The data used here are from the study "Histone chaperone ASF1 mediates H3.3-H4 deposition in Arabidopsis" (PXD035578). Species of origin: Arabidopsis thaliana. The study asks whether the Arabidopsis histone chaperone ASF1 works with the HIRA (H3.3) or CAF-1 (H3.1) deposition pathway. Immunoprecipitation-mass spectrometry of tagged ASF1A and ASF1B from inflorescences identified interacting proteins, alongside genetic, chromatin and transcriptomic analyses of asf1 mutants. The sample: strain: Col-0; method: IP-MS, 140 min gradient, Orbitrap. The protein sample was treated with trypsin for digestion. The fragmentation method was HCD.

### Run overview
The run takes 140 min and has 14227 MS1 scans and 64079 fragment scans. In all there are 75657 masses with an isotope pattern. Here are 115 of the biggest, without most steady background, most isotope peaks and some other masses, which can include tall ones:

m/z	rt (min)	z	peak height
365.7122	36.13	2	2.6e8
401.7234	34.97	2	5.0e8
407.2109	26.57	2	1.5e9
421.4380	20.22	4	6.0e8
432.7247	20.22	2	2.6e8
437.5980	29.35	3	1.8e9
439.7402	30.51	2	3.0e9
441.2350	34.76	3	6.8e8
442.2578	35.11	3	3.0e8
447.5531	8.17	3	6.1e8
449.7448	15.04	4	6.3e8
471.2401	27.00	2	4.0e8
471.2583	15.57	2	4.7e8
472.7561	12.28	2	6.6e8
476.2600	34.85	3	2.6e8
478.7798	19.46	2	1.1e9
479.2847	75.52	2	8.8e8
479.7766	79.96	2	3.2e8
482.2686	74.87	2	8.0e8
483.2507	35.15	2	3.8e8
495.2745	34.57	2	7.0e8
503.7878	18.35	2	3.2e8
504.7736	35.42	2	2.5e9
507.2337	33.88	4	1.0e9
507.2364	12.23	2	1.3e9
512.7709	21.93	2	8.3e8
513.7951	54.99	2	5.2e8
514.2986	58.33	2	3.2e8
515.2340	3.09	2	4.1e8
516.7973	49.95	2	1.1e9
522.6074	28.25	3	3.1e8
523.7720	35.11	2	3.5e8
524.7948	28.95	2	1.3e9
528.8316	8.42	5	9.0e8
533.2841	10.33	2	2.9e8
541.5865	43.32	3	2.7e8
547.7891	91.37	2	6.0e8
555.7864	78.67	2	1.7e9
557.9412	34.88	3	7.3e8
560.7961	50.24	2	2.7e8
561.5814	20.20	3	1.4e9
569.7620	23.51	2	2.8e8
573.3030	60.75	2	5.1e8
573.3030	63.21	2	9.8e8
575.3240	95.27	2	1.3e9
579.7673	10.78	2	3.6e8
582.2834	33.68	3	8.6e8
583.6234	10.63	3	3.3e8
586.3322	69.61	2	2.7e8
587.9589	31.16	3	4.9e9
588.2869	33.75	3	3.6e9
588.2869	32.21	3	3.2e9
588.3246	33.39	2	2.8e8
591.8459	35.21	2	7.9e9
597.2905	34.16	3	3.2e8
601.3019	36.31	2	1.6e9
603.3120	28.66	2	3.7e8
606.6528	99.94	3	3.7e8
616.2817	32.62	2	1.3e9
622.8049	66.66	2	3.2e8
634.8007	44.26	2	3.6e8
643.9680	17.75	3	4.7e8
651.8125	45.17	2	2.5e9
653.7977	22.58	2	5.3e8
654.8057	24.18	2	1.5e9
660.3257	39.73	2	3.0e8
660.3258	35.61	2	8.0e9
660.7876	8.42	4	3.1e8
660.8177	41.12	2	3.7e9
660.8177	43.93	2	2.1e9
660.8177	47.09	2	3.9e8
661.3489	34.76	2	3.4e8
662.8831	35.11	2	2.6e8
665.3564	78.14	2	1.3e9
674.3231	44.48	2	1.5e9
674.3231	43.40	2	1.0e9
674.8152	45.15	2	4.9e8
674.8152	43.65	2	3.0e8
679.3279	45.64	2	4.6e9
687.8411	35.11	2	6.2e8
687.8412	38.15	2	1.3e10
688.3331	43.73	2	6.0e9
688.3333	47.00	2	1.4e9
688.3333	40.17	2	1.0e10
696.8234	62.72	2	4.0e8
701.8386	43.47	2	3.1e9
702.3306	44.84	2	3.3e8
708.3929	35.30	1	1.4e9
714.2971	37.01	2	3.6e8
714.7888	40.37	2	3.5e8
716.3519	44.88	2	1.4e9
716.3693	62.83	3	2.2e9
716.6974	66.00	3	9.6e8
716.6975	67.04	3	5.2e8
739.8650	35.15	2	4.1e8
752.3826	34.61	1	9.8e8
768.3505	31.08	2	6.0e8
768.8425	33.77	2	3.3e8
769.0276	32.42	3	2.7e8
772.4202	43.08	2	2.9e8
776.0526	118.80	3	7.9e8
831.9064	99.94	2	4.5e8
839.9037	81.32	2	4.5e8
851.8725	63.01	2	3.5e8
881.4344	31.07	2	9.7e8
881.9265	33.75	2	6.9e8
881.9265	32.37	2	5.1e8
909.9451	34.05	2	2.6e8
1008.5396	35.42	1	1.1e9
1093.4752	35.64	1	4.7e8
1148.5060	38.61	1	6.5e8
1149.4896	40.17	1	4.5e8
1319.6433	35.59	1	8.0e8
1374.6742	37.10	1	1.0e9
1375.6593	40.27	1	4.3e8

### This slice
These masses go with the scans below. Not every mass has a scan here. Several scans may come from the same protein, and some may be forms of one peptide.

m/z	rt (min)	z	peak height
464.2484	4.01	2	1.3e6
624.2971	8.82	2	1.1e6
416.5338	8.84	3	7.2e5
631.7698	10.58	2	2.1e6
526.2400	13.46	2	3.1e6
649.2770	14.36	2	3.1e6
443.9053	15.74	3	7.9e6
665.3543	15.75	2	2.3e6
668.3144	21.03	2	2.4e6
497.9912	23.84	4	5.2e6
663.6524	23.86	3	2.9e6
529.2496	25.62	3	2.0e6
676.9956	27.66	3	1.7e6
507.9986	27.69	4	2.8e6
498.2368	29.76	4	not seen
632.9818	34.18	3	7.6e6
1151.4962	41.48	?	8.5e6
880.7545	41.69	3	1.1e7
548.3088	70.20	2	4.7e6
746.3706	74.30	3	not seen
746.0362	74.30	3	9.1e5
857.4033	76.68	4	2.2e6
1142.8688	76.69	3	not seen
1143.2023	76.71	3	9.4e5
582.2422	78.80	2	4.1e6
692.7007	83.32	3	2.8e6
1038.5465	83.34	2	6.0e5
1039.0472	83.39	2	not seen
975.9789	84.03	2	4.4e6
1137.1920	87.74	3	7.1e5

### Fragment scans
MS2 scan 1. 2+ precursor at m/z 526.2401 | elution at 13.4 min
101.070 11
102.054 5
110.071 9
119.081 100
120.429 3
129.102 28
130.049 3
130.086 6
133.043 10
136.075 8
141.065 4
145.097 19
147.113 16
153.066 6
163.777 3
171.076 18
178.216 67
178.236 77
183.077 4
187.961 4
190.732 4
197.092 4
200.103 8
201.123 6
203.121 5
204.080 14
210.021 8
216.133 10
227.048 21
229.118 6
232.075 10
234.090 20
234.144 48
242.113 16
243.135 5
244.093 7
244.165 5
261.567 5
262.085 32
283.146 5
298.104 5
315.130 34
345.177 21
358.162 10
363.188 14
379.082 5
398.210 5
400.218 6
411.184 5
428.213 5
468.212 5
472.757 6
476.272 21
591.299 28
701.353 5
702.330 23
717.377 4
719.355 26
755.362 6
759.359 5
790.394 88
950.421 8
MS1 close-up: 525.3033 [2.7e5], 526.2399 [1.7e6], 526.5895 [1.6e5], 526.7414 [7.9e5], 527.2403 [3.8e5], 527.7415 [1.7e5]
Rank 1: TC(cam)AQDLESK
Estimated confidence: very high
From: hypothetical protein (AT9943_LOCUS1823, A0A7G2DUH3)
Fragment matches:
Q immonium	101.070
E immonium	102.054
y1-H2O	129.102
y1-NH3	130.086
C(cam) immonium	133.043
y1	147.113
y2-H2O	216.133
a2	234.090
y2	234.144
b2	262.085
AQD internal	315.130
y3-H2O	345.177
DLE internal	358.162
y3	363.188
AQDL internal	428.213
y4	476.272
y5	591.299
y6-H2O	701.353
y6-NH3	702.330
y6	719.355
y7	790.394
y8	950.421

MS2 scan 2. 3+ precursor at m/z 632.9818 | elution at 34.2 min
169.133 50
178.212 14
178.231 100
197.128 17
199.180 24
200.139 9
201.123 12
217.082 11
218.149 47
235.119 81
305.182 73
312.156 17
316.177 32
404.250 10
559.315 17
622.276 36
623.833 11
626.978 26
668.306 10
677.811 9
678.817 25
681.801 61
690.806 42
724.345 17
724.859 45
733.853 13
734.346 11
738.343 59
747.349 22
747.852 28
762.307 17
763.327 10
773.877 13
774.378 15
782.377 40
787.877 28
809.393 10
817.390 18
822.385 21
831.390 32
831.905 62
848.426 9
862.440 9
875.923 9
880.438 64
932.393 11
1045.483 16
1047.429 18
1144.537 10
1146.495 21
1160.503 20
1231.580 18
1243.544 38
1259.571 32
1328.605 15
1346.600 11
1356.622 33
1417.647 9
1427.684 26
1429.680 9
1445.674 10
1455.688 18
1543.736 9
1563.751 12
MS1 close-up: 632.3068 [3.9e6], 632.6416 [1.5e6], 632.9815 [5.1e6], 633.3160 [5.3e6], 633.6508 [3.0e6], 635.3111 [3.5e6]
Rank 1: HPVDSDEVRESELVSAK
Estimated confidence: very high
From: hypothetical protein (AT9943_LOCUS1823, A0A7G2DUH3)
Fragment matches:
PV-CO internal	169.133
PV internal	197.128
y2-H2O	200.139
y2-NH3	201.123
ES internal	217.082
y2	218.149
b2	235.119
y3	305.182
PVD internal	312.156
b3-H2O	316.177
y4	404.250
y10^2	559.315
y11^2	623.833
precursor-H2O^3	626.978
b12-H2O^2	681.801
b12^2	690.806
y13^2	724.859
b13-H2O^2	738.343
b13^2	747.349
b13^2 iso1	747.852
b7-H2O	762.307
y14-NH3^2	773.877
y14-NH3^2 iso1	774.378
y14^2	782.377
b14-H2O^2	787.877
b15-H2O^2	831.390
y15^2	831.905
y8	862.440
b16^2	875.923
y16^2	880.438
y14	1563.751

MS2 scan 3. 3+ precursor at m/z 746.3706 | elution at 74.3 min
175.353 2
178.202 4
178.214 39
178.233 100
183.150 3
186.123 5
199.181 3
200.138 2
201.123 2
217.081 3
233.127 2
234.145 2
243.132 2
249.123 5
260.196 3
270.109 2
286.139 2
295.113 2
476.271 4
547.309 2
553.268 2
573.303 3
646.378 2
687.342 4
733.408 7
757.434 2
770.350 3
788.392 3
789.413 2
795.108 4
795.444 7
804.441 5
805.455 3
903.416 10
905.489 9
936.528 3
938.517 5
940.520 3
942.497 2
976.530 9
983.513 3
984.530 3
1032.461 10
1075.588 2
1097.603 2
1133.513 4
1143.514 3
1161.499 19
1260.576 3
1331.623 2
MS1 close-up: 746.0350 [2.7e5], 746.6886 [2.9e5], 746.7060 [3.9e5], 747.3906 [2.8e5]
Rank 1: ERSSINTDEEVATASVASEIK via the M+1 peak
Estimated confidence: very high
From: hypothetical protein (AT9943_LOCUS1823, A0A7G2DUH3)
Fragment matches:
y2	260.196
y4	476.271
y5	547.309
b5	573.303
y6	646.378
b6	687.342
y7	733.408
b7	788.392
y8	804.441
b8	903.416
y9	905.489
y10	976.530
b9	1032.461
y11	1075.588
a10	1133.513
b10	1161.499
b11	1260.576
b12	1331.623

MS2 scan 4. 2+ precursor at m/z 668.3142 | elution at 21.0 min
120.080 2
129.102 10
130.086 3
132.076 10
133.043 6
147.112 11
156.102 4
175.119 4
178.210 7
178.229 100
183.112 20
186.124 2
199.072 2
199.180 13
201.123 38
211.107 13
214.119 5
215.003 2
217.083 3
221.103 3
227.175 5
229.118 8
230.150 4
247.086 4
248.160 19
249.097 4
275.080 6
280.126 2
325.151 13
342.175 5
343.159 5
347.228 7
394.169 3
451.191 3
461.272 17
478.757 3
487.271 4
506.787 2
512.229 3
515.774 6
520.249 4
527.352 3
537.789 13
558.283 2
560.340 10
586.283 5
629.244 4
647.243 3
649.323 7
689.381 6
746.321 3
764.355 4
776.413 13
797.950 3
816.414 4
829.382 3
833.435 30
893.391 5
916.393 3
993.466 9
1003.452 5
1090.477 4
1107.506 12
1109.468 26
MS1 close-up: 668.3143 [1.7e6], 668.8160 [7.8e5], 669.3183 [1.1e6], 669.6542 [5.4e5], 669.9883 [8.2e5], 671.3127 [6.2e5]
Rank 1: EVNC(cam)GSEVNVTK
Estimated confidence: very high
From: hypothetical protein (AT9943_LOCUS1823, A0A7G2DUH3)
Fragment matches:
y1-H2O	129.102
y1-NH3	130.086
C(cam) immonium	133.043
y1	147.112
VN-CO internal	186.124
SE-H2O internal	199.072
a2	201.123
b2-H2O	211.107
VN internal	214.119
SE internal	217.083
b2	229.118
y2-H2O	230.150
NC(cam)-CO internal	247.086
y2	248.160
NC(cam) internal	275.080
b3-H2O	325.151
b3	343.159
y3	347.228
y4	461.272
y5	560.340
b6	647.243
y6	689.381
y7	776.413
y8-NH3	816.414
y8	833.435
y9	993.466
y10-NH3	1090.477
y10	1107.506

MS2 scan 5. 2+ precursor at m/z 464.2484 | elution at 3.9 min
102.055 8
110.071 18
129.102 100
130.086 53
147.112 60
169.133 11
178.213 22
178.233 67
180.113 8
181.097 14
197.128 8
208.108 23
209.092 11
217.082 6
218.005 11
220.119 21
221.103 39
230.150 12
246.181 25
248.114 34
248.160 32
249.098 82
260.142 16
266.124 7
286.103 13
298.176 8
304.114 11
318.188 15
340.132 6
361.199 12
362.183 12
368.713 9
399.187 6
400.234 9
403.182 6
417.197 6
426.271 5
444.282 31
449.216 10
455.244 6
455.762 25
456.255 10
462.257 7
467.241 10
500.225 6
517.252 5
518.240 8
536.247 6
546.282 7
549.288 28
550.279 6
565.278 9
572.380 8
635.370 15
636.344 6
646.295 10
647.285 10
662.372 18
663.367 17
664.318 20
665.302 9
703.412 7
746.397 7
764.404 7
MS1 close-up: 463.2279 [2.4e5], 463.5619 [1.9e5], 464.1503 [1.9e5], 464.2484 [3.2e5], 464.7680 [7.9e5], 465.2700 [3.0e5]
Rank 1: QHISSEVK
Estimated confidence: very high
From: hypothetical protein (AT9943_LOCUS1823, A0A7G2DUH3)
Fragment matches:
E immonium	102.055
H immonium	110.071
y1-H2O	129.102
y1-NH3	130.086
y1	147.112
y2	246.181
b2-H2O	248.114
b2-NH3	249.098
b2	266.124
SSE-H2O internal	286.103
SSE internal	304.114
b3-H2O	361.199
b3-NH3	362.183
SSEV internal	403.182
ISSE internal	417.197
b4-NH3	449.216
precursor-H2O^2	455.244
y4	462.257
b5-NH3	536.247
y5	549.288
y6	662.372

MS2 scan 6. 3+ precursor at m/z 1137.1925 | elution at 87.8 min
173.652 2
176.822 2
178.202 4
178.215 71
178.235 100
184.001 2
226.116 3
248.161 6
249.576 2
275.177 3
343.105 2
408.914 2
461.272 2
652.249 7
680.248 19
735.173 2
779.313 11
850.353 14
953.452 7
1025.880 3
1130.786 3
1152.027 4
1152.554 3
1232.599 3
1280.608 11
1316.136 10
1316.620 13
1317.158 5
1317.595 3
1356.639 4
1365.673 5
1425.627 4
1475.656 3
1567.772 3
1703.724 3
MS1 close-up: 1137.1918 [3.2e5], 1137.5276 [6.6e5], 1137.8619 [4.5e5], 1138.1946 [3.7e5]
Rank 1: (pyro)-QC(cam)AEAHVAPSIIEDGEIDREVNC(cam)GSEVNVTK
Estimated confidence: high
From: hypothetical protein (AT9943_LOCUS1823, A0A7G2DUH3)
Fragment matches:
y2	248.161
b3	343.105
y4	461.272
a6	652.249
b6	680.248
b7	779.313
b8	850.353
y17^2	953.452
b21^2	1152.027
y23^2	1280.608
y24^2	1316.136
b24^2	1317.595
y25^2	1365.673
b26^2	1425.627

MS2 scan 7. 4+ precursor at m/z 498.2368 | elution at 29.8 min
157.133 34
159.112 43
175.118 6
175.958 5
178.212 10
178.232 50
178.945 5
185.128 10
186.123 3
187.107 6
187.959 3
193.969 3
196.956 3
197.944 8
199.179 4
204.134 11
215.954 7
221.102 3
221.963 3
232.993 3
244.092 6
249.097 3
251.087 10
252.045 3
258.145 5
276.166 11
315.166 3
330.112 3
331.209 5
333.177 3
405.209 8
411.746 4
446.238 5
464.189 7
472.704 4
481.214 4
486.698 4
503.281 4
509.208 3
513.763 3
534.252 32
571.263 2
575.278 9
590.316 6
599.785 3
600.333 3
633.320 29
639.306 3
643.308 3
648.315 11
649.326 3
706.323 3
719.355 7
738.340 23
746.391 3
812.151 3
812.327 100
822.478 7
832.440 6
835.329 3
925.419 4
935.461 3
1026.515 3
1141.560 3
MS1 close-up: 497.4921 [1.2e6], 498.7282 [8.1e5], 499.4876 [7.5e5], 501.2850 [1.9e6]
Rank 1: SVDQQHPGN(deam)GHLESGLEGK
Estimated confidence: very high
From: hypothetical protein (AT9943_LOCUS1823, A0A7G2DUH3)
Fragment matches:
a2	159.112
y2-H2O	186.123
b2	187.107
y2	204.134
y3-H2O	315.166
y3	333.177
y5	503.281
y10^2	513.763
y6	590.316
y12^2	599.785
y13-H2O^2	639.306
y13^2	648.315
y7	719.355
y8	832.440
y10	1026.515

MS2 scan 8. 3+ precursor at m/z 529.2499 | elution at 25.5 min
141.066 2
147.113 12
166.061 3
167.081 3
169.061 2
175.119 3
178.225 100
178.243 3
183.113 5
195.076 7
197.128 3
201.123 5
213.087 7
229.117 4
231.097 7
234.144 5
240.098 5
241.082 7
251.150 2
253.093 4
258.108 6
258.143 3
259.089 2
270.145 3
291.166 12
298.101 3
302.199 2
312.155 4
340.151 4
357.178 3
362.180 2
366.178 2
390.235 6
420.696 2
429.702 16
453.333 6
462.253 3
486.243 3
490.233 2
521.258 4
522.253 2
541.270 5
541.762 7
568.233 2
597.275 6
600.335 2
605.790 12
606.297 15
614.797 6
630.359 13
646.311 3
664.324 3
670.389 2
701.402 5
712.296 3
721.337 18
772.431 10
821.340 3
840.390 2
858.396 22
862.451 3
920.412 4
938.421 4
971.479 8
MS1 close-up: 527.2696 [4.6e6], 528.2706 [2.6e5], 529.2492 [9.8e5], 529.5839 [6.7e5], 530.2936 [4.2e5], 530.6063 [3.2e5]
Rank 1: EEVEQLHDSEVGSK
Estimated confidence: very high
From: hypothetical protein (AT9943_LOCUS1823, A0A7G2DUH3)
Fragment matches:
y1	147.113
a2	231.097
y2	234.144
b2-H2O	241.082
b2	259.089
y3	291.166
b3-H2O	340.151
VEQ internal	357.178
LHD internal	366.178
y4	390.235
y8-H2O^2	420.696
y8^2	429.702
y9^2	486.243
y10-H2O^2	541.270
y10-NH3^2	541.762
y11-H2O^2	605.790
y11-H2O^2 iso1	606.297
y11^2	614.797
y12^2	664.324
y7	721.337
y8-H2O	840.390
y8	858.396
y9	971.479

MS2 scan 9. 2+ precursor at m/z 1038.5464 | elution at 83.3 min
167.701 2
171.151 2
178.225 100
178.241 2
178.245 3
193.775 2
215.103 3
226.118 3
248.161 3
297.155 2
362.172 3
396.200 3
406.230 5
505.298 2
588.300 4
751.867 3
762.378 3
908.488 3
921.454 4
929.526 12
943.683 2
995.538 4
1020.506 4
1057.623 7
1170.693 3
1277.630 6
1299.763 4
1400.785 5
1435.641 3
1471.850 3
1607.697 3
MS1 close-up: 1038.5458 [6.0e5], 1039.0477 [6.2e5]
Rank 1: VDFENATEIKPEVVVSATK
Estimated confidence: very high
From: hypothetical protein (AT9943_LOCUS1823, A0A7G2DUH3)
Fragment matches:
b2	215.103
y2	248.161
b3	362.172
y4	406.230
y5	505.298
y9	929.526
y10	1057.623
y12	1299.763
y13	1400.785
y14	1471.850

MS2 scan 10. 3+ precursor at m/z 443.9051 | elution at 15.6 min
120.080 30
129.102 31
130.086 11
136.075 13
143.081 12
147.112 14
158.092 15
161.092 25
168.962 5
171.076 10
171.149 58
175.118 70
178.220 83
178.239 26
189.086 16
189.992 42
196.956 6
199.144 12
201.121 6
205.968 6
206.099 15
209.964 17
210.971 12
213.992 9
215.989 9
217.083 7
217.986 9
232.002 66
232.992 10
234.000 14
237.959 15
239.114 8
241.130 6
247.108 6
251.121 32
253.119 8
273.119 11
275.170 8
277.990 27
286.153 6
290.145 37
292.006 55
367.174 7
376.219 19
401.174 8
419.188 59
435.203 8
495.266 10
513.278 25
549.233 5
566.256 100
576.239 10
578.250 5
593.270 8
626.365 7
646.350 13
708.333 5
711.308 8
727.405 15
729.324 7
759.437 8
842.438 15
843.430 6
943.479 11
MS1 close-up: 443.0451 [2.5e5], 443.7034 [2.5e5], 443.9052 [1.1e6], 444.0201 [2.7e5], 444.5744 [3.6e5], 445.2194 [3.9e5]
Rank 1: VVTSTDTIHTGAK
Estimated confidence: very high
From: hypothetical protein (AT9943_LOCUS1823, A0A7G2DUH3)
Fragment matches:
y1-H2O	129.102
y1-NH3	130.086
y1	147.112
a2	171.149
b2	199.144
y2-NH3	201.121
y3	275.170
y4	376.219
y5-H2O	495.266
y5	513.278
y6	626.365
y7	727.405
y8	842.438
y9	943.479

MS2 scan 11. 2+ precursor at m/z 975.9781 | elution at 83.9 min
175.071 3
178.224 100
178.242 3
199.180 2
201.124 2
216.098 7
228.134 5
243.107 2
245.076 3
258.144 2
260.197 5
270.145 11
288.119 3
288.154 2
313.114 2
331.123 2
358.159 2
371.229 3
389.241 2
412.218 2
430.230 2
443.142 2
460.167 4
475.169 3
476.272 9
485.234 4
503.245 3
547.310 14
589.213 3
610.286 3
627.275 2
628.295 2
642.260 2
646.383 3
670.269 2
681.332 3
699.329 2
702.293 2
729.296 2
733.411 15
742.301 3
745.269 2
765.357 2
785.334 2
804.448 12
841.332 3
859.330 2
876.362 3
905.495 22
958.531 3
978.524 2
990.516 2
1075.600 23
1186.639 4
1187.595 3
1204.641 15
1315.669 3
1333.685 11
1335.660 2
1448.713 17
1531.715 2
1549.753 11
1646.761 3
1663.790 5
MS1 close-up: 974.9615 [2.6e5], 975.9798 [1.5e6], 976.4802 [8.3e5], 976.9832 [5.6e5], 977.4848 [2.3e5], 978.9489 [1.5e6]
Rank 1: SSINTDEEVATASVASEIK
Estimated confidence: very high
From: hypothetical protein (AT9943_LOCUS1823, A0A7G2DUH3)
Fragment matches:
b2	175.071
SI internal	201.124
NT internal	216.098
IN internal	228.134
DE internal	245.076
ASV internal	258.144
y2	260.197
b3-H2O	270.145
ASE internal	288.119
b3	288.154
NTD-H2O internal	313.114
NTD internal	331.123
EEV internal	358.159
y3-H2O	371.229
y3	389.241
NTDE internal	460.167
TDEE internal	475.169
y4	476.272
b5-H2O	485.234
b5	503.245
y5	547.310
y6	646.383
b7-H2O	729.296
y7	733.411
y8	804.448
b8-NH3	859.330
b8	876.362
y9	905.495
y10-H2O	958.531
y11	1075.600
y12-H2O	1186.639
y12	1204.641
y13-H2O	1315.669
y13	1333.685
y14	1448.713
y15	1549.753
y16-NH3	1646.761
y16	1663.790

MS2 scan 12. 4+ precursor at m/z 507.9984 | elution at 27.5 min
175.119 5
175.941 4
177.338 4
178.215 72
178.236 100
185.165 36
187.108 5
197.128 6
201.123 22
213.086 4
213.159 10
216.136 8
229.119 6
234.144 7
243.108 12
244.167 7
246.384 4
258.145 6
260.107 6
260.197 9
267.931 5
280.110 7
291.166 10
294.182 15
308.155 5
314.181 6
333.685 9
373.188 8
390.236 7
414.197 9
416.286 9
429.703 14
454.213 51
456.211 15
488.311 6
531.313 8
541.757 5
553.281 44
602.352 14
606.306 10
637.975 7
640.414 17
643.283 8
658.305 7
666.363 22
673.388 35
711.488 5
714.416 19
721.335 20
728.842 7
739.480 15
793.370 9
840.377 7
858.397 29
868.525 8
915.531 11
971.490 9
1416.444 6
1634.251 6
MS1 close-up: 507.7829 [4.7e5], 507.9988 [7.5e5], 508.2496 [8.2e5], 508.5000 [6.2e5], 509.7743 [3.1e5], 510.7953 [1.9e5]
Compared with scan 8, this peptide measures about 443.24 Da heavier. The peaks in common include scan 8's y2, y3, y4, y7, y8, y8^2 and y9.
Rank 1: VESKEEVEQLHDSEVGSK
Estimated confidence: very high
From: hypothetical protein (AT9943_LOCUS1823, A0A7G2DUH3)
Fragment matches:
y4-NH3^2	187.108
a2	201.123
y2-H2O	216.136
b2	229.119
y2	234.144
y3	291.166
y4	390.236
y8^2	429.703
y10-NH3^2	541.757
y6	606.306
y7	721.335
y13^2	728.842
y14^2	793.370
y8-H2O	840.377
y8	858.397
y9	971.490

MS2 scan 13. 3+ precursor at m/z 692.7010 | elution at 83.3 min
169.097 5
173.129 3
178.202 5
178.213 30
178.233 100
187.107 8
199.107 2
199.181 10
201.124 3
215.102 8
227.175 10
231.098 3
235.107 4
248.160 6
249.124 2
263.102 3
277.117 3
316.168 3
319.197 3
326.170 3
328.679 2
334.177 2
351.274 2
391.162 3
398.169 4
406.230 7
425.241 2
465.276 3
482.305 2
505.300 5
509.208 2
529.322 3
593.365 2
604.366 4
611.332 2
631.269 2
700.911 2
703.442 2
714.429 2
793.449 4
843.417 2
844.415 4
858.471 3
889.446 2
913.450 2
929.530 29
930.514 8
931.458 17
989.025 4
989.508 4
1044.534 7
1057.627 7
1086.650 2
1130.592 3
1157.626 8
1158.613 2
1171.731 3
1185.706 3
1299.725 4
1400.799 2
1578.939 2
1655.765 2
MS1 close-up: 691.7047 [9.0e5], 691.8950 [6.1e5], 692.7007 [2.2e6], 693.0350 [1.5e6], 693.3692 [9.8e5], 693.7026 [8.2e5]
The same neutral mass as scan 9, in a different charge state and at about the same time. Recurring here: that scan's b2, y2, y4, y5, y9, y10 and y13.
Rank 1: VDFENATEIKPEVVVSATK
Estimated confidence: very high
From: hypothetical protein (AT9943_LOCUS1823, A0A7G2DUH3)
Fragment matches:
a2	187.107
b2	215.102
y2	248.160
y3	319.197
PEV internal	326.170
a3	334.177
FEN internal	391.162
y4	406.230
PEVV internal	425.241
y9^2	465.276
y5	505.300
y10^2	529.322
y6	604.366
y13^2	700.911
y7	703.442
y15^2	793.449
y9	929.530
y18^2	989.025
y10	1057.627
y13	1400.799

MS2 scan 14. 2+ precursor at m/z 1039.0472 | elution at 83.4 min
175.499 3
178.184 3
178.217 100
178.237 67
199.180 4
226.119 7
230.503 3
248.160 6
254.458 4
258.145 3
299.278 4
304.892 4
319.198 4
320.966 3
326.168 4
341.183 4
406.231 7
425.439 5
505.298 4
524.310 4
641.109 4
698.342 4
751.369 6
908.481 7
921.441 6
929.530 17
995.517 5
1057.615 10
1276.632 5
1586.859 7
Rank 1: VDFENATEIKPEVVVSATK via the M+1 peak
Estimated confidence: high
From: hypothetical protein (AT9943_LOCUS1823, A0A7G2DUH3)
Fragment matches:
y2	248.160
y3	319.198
y4	406.231
y5	505.298
y9	929.530

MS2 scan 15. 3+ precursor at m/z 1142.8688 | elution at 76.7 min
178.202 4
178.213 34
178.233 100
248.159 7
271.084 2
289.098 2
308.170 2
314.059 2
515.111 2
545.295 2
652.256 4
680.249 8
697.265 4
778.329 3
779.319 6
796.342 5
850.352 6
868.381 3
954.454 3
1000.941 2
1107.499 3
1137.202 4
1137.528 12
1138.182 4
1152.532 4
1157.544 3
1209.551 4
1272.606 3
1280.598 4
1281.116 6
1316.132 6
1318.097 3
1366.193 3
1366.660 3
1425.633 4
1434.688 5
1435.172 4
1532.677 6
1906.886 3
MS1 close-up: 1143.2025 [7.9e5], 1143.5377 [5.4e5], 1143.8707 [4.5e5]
Against scan 6, this peptide measures about 17.03 Da heavier. Shared peaks include that scan's y2, y23^2 and y24^2. Shifted by that mass: that scan's b6 to 697.265, b7 to 796.342.
Rank 1: QC(cam)AEAHVAPSIIEDGEIDREVNC(cam)GSEVNVTK
Estimated confidence: low
From: hypothetical protein (AT9943_LOCUS1823, A0A7G2DUH3), if the peptide is right
Fragment matches:
y2	248.159
b2-H2O	271.084
b2	289.098
AHV internal	308.170
b6-NH3	680.249
b6	697.265
b7-H2O	778.329
b7-NH3	779.319
b7	796.342
b8-NH3	850.352
y10	1107.499
precursor-NH3^3	1137.202
precursor-NH3^3 iso1	1137.528
y23^2	1280.598
y24^2	1316.132
b26-NH3^2	1425.633

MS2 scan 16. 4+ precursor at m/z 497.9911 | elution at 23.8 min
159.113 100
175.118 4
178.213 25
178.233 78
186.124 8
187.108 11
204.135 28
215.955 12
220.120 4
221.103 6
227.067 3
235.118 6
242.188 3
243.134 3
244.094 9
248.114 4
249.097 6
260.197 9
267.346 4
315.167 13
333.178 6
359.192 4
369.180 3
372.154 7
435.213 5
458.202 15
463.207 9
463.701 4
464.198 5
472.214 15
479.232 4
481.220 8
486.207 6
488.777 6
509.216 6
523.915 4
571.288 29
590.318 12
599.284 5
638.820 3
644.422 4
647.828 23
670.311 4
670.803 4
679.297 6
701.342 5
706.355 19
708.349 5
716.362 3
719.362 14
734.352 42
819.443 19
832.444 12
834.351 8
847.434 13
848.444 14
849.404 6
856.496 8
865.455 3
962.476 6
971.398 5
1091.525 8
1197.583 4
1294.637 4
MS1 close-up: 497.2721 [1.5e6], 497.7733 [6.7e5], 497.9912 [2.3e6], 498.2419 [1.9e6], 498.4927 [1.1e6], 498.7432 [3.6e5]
Compared with scan 7, the neutral mass is about 0.98 Da lighter. Shared peaks include that scan's b2, y2, y3, y6, y7 and y8. Shifted by that mass, divided by the ion's charge: that scan's y13^2 to 647.828.
Rank 1: SVDQQHPGNGHLESGLEGK
Estimated confidence: very high
From: hypothetical protein (AT9943_LOCUS1823, A0A7G2DUH3)
Fragment matches:
a2	159.113
y2-H2O	186.124
b2	187.108
y2	204.135
y3-H2O	315.167
y3	333.178
DQQ internal	372.154
PGNGH internal	463.207
DQQH internal	509.216
y6	590.318
y13-H2O^2	638.820
y13^2	647.828
y7-H2O	701.342
y14^2	716.362
y7	719.362
y8	832.444
y12	1197.583
y13	1294.637

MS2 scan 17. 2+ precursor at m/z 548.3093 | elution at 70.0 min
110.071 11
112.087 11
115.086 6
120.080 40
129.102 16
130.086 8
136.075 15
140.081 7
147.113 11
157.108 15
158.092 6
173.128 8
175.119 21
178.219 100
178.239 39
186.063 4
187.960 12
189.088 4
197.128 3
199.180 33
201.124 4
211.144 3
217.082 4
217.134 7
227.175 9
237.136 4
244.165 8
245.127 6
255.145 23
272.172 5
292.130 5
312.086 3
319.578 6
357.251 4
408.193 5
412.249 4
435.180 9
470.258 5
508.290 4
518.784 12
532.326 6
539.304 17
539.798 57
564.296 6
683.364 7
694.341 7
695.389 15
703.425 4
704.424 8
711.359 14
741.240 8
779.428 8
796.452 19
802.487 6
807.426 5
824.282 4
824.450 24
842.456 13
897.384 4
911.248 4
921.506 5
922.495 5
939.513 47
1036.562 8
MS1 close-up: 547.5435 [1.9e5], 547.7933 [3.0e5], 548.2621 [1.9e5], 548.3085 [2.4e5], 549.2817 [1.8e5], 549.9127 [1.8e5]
Rank 1: RPFYFLPR
Estimated confidence: very high
From: hypothetical protein (AT9943_LOCUS1823, A0A7G2DUH3)
Fragment matches:
R-NH3 immonium	112.087
F immonium	120.080
Y immonium	136.075
y1-H2O	157.108
y1-NH3	158.092
y1	175.119
LP internal	211.144
PF-CO internal	217.134
b2-NH3	237.136
PF internal	245.127
y2-NH3	255.145
y2	272.172
PFY internal	408.193
y7^2	470.258
y4	532.326
precursor-H2O^2	539.304
precursor-NH3^2	539.798
b4	564.296
a5	683.364
b5-NH3	694.341
y5	695.389
b5	711.359
a6	796.452
b6-NH3	807.426
b6	824.450
y6	842.456
b7	921.506
y7-NH3	922.495
y7	939.513

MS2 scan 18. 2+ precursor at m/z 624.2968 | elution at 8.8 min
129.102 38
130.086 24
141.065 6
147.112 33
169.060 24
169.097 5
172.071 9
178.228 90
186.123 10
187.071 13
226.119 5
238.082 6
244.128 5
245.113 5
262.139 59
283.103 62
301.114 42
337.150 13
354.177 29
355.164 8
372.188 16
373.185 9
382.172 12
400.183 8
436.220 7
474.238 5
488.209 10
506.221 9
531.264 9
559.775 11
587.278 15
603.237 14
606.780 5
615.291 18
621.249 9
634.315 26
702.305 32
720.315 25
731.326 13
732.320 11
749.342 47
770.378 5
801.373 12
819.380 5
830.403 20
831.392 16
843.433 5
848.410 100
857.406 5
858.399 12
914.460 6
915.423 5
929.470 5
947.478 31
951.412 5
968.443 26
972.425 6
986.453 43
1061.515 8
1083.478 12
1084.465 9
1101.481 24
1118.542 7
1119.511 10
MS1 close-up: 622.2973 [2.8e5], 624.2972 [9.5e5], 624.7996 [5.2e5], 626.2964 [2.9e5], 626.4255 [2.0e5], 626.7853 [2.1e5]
Rank 1: EGNVVDRTDDK
Estimated confidence: very high
From: hypothetical protein (AT9943_LOCUS1823, A0A7G2DUH3)
Fragment matches:
y1-H2O	129.102
y1-NH3	130.086
y1	147.112
b2-H2O	169.060
GN internal	172.071
b2	187.071
y2-H2O	244.128
y2-NH3	245.113
y2	262.139
b3-H2O	283.103
b3	301.114
a4	372.188
DRT internal	373.185
b4-H2O	382.172
b4	400.183
b8^2	436.220
y8^2	474.238
DRTD internal	488.209
y9^2	531.264
y10^2	559.775
precursor-H2O^2	615.291
y5	634.315
y6-H2O	731.326
y6-NH3	732.320
y6	749.342
b7	770.378
y7-H2O	830.403
y7	848.410
y8-H2O	929.470
y8	947.478
b9-H2O	968.443
b9	986.453
y9	1061.515
b10-H2O	1083.478
b10	1101.481
y10	1118.542

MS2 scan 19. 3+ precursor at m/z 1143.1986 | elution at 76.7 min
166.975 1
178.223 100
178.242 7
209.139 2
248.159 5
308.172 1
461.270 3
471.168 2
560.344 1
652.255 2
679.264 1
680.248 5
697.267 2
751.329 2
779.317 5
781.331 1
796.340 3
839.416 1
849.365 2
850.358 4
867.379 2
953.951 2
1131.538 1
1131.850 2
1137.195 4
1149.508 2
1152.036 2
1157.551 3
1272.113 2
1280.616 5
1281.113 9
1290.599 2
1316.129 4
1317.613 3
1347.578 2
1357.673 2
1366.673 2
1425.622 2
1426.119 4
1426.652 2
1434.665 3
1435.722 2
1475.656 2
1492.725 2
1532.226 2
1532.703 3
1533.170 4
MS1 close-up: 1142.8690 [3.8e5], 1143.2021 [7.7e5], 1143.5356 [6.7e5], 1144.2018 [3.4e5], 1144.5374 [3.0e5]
Relative to scan 4, this peptide measures about 2091.96 Da heavier. The peaks in common include that scan's y2, y4 and y5.
Rank 1: QC(cam)AEAHVAPSIIEDGEIDREVN(deam)C(cam)GSEVNVTK
Estimated confidence: low
Could also be: QC(cam)AEAHVAPSIIEDGEIDREVNC(cam)GSEVNVTK via the M+1 peak - very low
A deamidated peptide is hard to tell from a heavier isotope of the unmodified one.
From: hypothetical protein (AT9943_LOCUS1823, A0A7G2DUH3), if the peptide is right
Fragment matches for the first candidate:
y2	248.159
AHV internal	308.172
y4	461.270
b4-H2O	471.168
y5	560.344
b6-H2O	679.264
b6-NH3	680.248
b6	697.267
b7-NH3	779.317
b7	796.340
b8-H2O	849.365
b8-NH3	850.358
b8	867.379
y17^2	953.951
precursor-H2O^3	1137.195
b21-NH3^2	1152.036
y23-H2O^2	1272.113
y23^2	1281.113
b26-H2O^2	1425.622
b26-NH3^2	1426.119
y26^2	1434.665
y13-NH3	1475.656
y13	1492.725

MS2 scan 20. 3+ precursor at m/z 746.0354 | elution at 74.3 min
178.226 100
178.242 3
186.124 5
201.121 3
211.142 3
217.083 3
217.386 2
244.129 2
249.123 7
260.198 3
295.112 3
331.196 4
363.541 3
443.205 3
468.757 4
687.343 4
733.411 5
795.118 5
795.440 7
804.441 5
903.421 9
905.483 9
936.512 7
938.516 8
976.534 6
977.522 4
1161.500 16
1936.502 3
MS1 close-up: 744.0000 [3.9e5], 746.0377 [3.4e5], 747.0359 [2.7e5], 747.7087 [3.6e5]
Compared with scan 11, this peptide measures about 285.14 Da heavier. Shared peaks include that scan's y2, y7 and y8. Moved by the same mass: scan 11's b8 to 1161.500 (b10 here).
Rank 1: ERSSINTDEEVATASVASEIK
Estimated confidence: high
From: hypothetical protein (AT9943_LOCUS1823, A0A7G2DUH3)
Fragment matches:
ATA internal	244.129
y2	260.198
b8-H2O^2	443.205
b6	687.343
y7	733.411
y8	804.441
b8	903.421
y10	976.534
b10	1161.500

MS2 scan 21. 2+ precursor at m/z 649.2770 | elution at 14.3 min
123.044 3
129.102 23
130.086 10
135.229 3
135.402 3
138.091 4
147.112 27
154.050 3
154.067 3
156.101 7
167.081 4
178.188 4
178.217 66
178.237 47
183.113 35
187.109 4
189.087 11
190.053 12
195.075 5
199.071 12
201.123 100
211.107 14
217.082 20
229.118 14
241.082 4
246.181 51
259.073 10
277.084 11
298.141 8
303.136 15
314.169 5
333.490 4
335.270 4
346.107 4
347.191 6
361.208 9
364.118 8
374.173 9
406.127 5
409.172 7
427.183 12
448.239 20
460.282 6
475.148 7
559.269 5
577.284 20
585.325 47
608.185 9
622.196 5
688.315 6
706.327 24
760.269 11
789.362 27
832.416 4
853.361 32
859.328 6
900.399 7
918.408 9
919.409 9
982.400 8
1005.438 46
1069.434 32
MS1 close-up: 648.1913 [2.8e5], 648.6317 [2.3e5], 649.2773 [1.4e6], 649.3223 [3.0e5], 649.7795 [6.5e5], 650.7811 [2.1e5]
Rank 1: EVSEM(ox)EESDVK
Estimated confidence: very high
From: hypothetical protein (AT9943_LOCUS1823, A0A7G2DUH3)
Fragment matches:
y1-H2O	129.102
y1-NH3	130.086
y1	147.112
VS internal	187.109
SE-CO internal	189.087
SE-H2O internal	199.071
a2	201.123
b2-H2O	211.107
SE internal	217.082
b2	229.118
y2	246.181
EM(ox)-H2O internal	259.073
EM(ox) internal	277.084
b3-H2O	298.141
SEM(ox)-H2O internal	346.107
y3	361.208
SEM(ox) internal	364.118
EM(ox)E internal	406.127
y7^2	427.183
y4	448.239
y5-H2O	559.269
y5	577.284
y6-H2O	688.315
y6	706.327
y7-CH4SO	789.362
y7	853.361
y8-CH4SO	918.408
y8-CH4SO iso1	919.409
y8	982.400
y9-CH4SO	1005.438
y9	1069.434

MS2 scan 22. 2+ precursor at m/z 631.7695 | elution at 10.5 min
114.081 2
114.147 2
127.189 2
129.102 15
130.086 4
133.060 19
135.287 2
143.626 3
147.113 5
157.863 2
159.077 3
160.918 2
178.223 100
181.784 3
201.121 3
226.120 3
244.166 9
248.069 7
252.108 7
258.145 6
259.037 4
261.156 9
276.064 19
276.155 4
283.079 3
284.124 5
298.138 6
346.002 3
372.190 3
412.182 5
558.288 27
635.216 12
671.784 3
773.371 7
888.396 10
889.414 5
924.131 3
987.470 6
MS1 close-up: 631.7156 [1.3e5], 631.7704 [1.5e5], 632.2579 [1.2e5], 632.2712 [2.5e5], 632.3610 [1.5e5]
Rank 1: DC(cam)VDSQPAENK
Estimated confidence: very high
From: hypothetical protein (AT9943_LOCUS1823, A0A7G2DUH3)
Fragment matches:
y1-H2O	129.102
y1-NH3	130.086
y1	147.113
a2	248.069
y2	261.156
b2	276.064
PAE internal	298.138
y3-H2O	372.190
PAEN internal	412.182
y5	558.288
y7	773.371
y8	888.396
y9	987.470

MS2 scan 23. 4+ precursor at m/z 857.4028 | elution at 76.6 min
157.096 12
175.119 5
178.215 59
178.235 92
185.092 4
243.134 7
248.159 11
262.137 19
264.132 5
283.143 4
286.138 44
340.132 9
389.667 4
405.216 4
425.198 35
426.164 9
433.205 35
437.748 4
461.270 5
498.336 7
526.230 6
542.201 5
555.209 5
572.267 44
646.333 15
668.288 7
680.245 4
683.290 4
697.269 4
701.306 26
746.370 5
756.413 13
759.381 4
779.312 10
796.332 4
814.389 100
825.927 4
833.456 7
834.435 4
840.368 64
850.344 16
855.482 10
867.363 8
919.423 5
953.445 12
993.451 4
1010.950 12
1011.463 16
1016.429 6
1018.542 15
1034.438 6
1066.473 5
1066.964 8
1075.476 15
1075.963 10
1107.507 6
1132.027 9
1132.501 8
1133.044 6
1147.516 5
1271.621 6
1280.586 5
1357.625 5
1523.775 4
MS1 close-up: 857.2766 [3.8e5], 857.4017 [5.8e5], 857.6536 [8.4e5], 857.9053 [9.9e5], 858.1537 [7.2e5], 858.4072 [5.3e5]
Against scan 6, this peptide measures about 17.03 Da heavier. Recurring here: scan 6's y2, y4, y17^2 and y23^2. Moved by the same mass: that scan's b6 to 697.269, b7 to 796.332, b8 to 867.363.
Rank 1: QC(cam)AEAHVAPSIIEDGEIDREVNC(cam)GSEVNVTK
Estimated confidence: high
From: hypothetical protein (AT9943_LOCUS1823, A0A7G2DUH3)
Fragment matches:
y2	248.159
b6-H2O^2	340.132
b7-H2O^2	389.667
y4	461.270
b10^2	526.230
b5-H2O	542.201
b6-NH3	680.245
b6	697.269
y13^2	746.370
y7-NH3	759.381
b7-NH3	779.312
b7	796.332
b8-NH3	850.344
b8	867.363
y17^2	953.445
y9	993.451
y18^2	1010.950
b10-NH3	1034.438
y19-H2O^2	1066.473
y19-NH3^2	1066.964
y19^2	1075.476
y10	1107.507
y20^2	1132.027
b11-NH3	1147.516
y23-H2O^2	1271.621
y23^2	1280.586

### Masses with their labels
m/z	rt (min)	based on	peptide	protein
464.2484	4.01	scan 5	QHISSEVK	hypothetical protein (A0A7G2DUH3)
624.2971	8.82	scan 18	EGNVVDRTDDK	hypothetical protein (A0A7G2DUH3)
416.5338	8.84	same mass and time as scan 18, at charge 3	EGNVVDRTDDK	hypothetical protein (A0A7G2DUH3)
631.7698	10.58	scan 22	DC(cam)VDSQPAENK	hypothetical protein (A0A7G2DUH3)
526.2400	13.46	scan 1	TC(cam)AQDLESK	hypothetical protein (A0A7G2DUH3)
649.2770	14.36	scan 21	EVSEM(ox)EESDVK	hypothetical protein (A0A7G2DUH3)
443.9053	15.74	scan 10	VVTSTDTIHTGAK	hypothetical protein (A0A7G2DUH3)
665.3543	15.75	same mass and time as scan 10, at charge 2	VVTSTDTIHTGAK	hypothetical protein (A0A7G2DUH3)
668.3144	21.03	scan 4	EVNC(cam)GSEVNVTK	hypothetical protein (A0A7G2DUH3)
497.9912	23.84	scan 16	SVDQQHPGNGHLESGLEGK	hypothetical protein (A0A7G2DUH3)
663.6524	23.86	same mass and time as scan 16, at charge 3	SVDQQHPGNGHLESGLEGK	hypothetical protein (A0A7G2DUH3)
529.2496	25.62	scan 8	EEVEQLHDSEVGSK	hypothetical protein (A0A7G2DUH3)
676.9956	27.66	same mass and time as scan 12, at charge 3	VESKEEVEQLHDSEVGSK	hypothetical protein (A0A7G2DUH3)
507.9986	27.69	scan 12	VESKEEVEQLHDSEVGSK	hypothetical protein (A0A7G2DUH3)
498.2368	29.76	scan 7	SVDQQHPGN(deam)GHLESGLEGK	hypothetical protein (A0A7G2DUH3)
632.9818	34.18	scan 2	HPVDSDEVRESELVSAK	hypothetical protein (A0A7G2DUH3)
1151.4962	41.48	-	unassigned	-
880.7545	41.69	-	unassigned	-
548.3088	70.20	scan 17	RPFYFLPR	hypothetical protein (A0A7G2DUH3)
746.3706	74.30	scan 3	ERSSINTDEEVATASVASEIK via the M+1 peak	hypothetical protein (A0A7G2DUH3)
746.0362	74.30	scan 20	ERSSINTDEEVATASVASEIK	hypothetical protein (A0A7G2DUH3)
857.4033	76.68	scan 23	QC(cam)AEAHVAPSIIEDGEIDREVNC(cam)GSEVNVTK	hypothetical protein (A0A7G2DUH3)
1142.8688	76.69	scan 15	QC(cam)AEAHVAPSIIEDGEIDREVNC(cam)GSEVNVTK (uncertain)	hypothetical protein (A0A7G2DUH3), if the peptide is right
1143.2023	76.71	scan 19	QC(cam)AEAHVAPSIIEDGEIDREVN(deam)C(cam)GSEVNVTK (uncertain)	hypothetical protein (A0A7G2DUH3), if the peptide is right
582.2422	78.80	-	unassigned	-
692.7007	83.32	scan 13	VDFENATEIKPEVVVSATK	hypothetical protein (A0A7G2DUH3)
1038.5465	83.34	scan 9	VDFENATEIKPEVVVSATK	hypothetical protein (A0A7G2DUH3)
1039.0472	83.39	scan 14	VDFENATEIKPEVVVSATK via the M+1 peak	hypothetical protein (A0A7G2DUH3)
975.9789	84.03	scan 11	SSINTDEEVATASVASEIK	hypothetical protein (A0A7G2DUH3)
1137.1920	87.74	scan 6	(pyro)-QC(cam)AEAHVAPSIIEDGEIDREVNC(cam)GSEVNVTK	hypothetical protein (A0A7G2DUH3)

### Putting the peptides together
- Scans 1, 2, 3, 4, 5, 6, 7, 8, 9, 10, 11, 12, 13, 14, 16, 17, 18, 20, 21, 22 and 23: 16 peptides of hypothetical protein (AT9943_LOCUS1823, A0A7G2DUH3). These scans cover residues 16-34, 147-183, 238-254, 427-434, 638-668, 682-757 and 782-789 of its 1371 residues. Scans 15 and 19 may belong here too.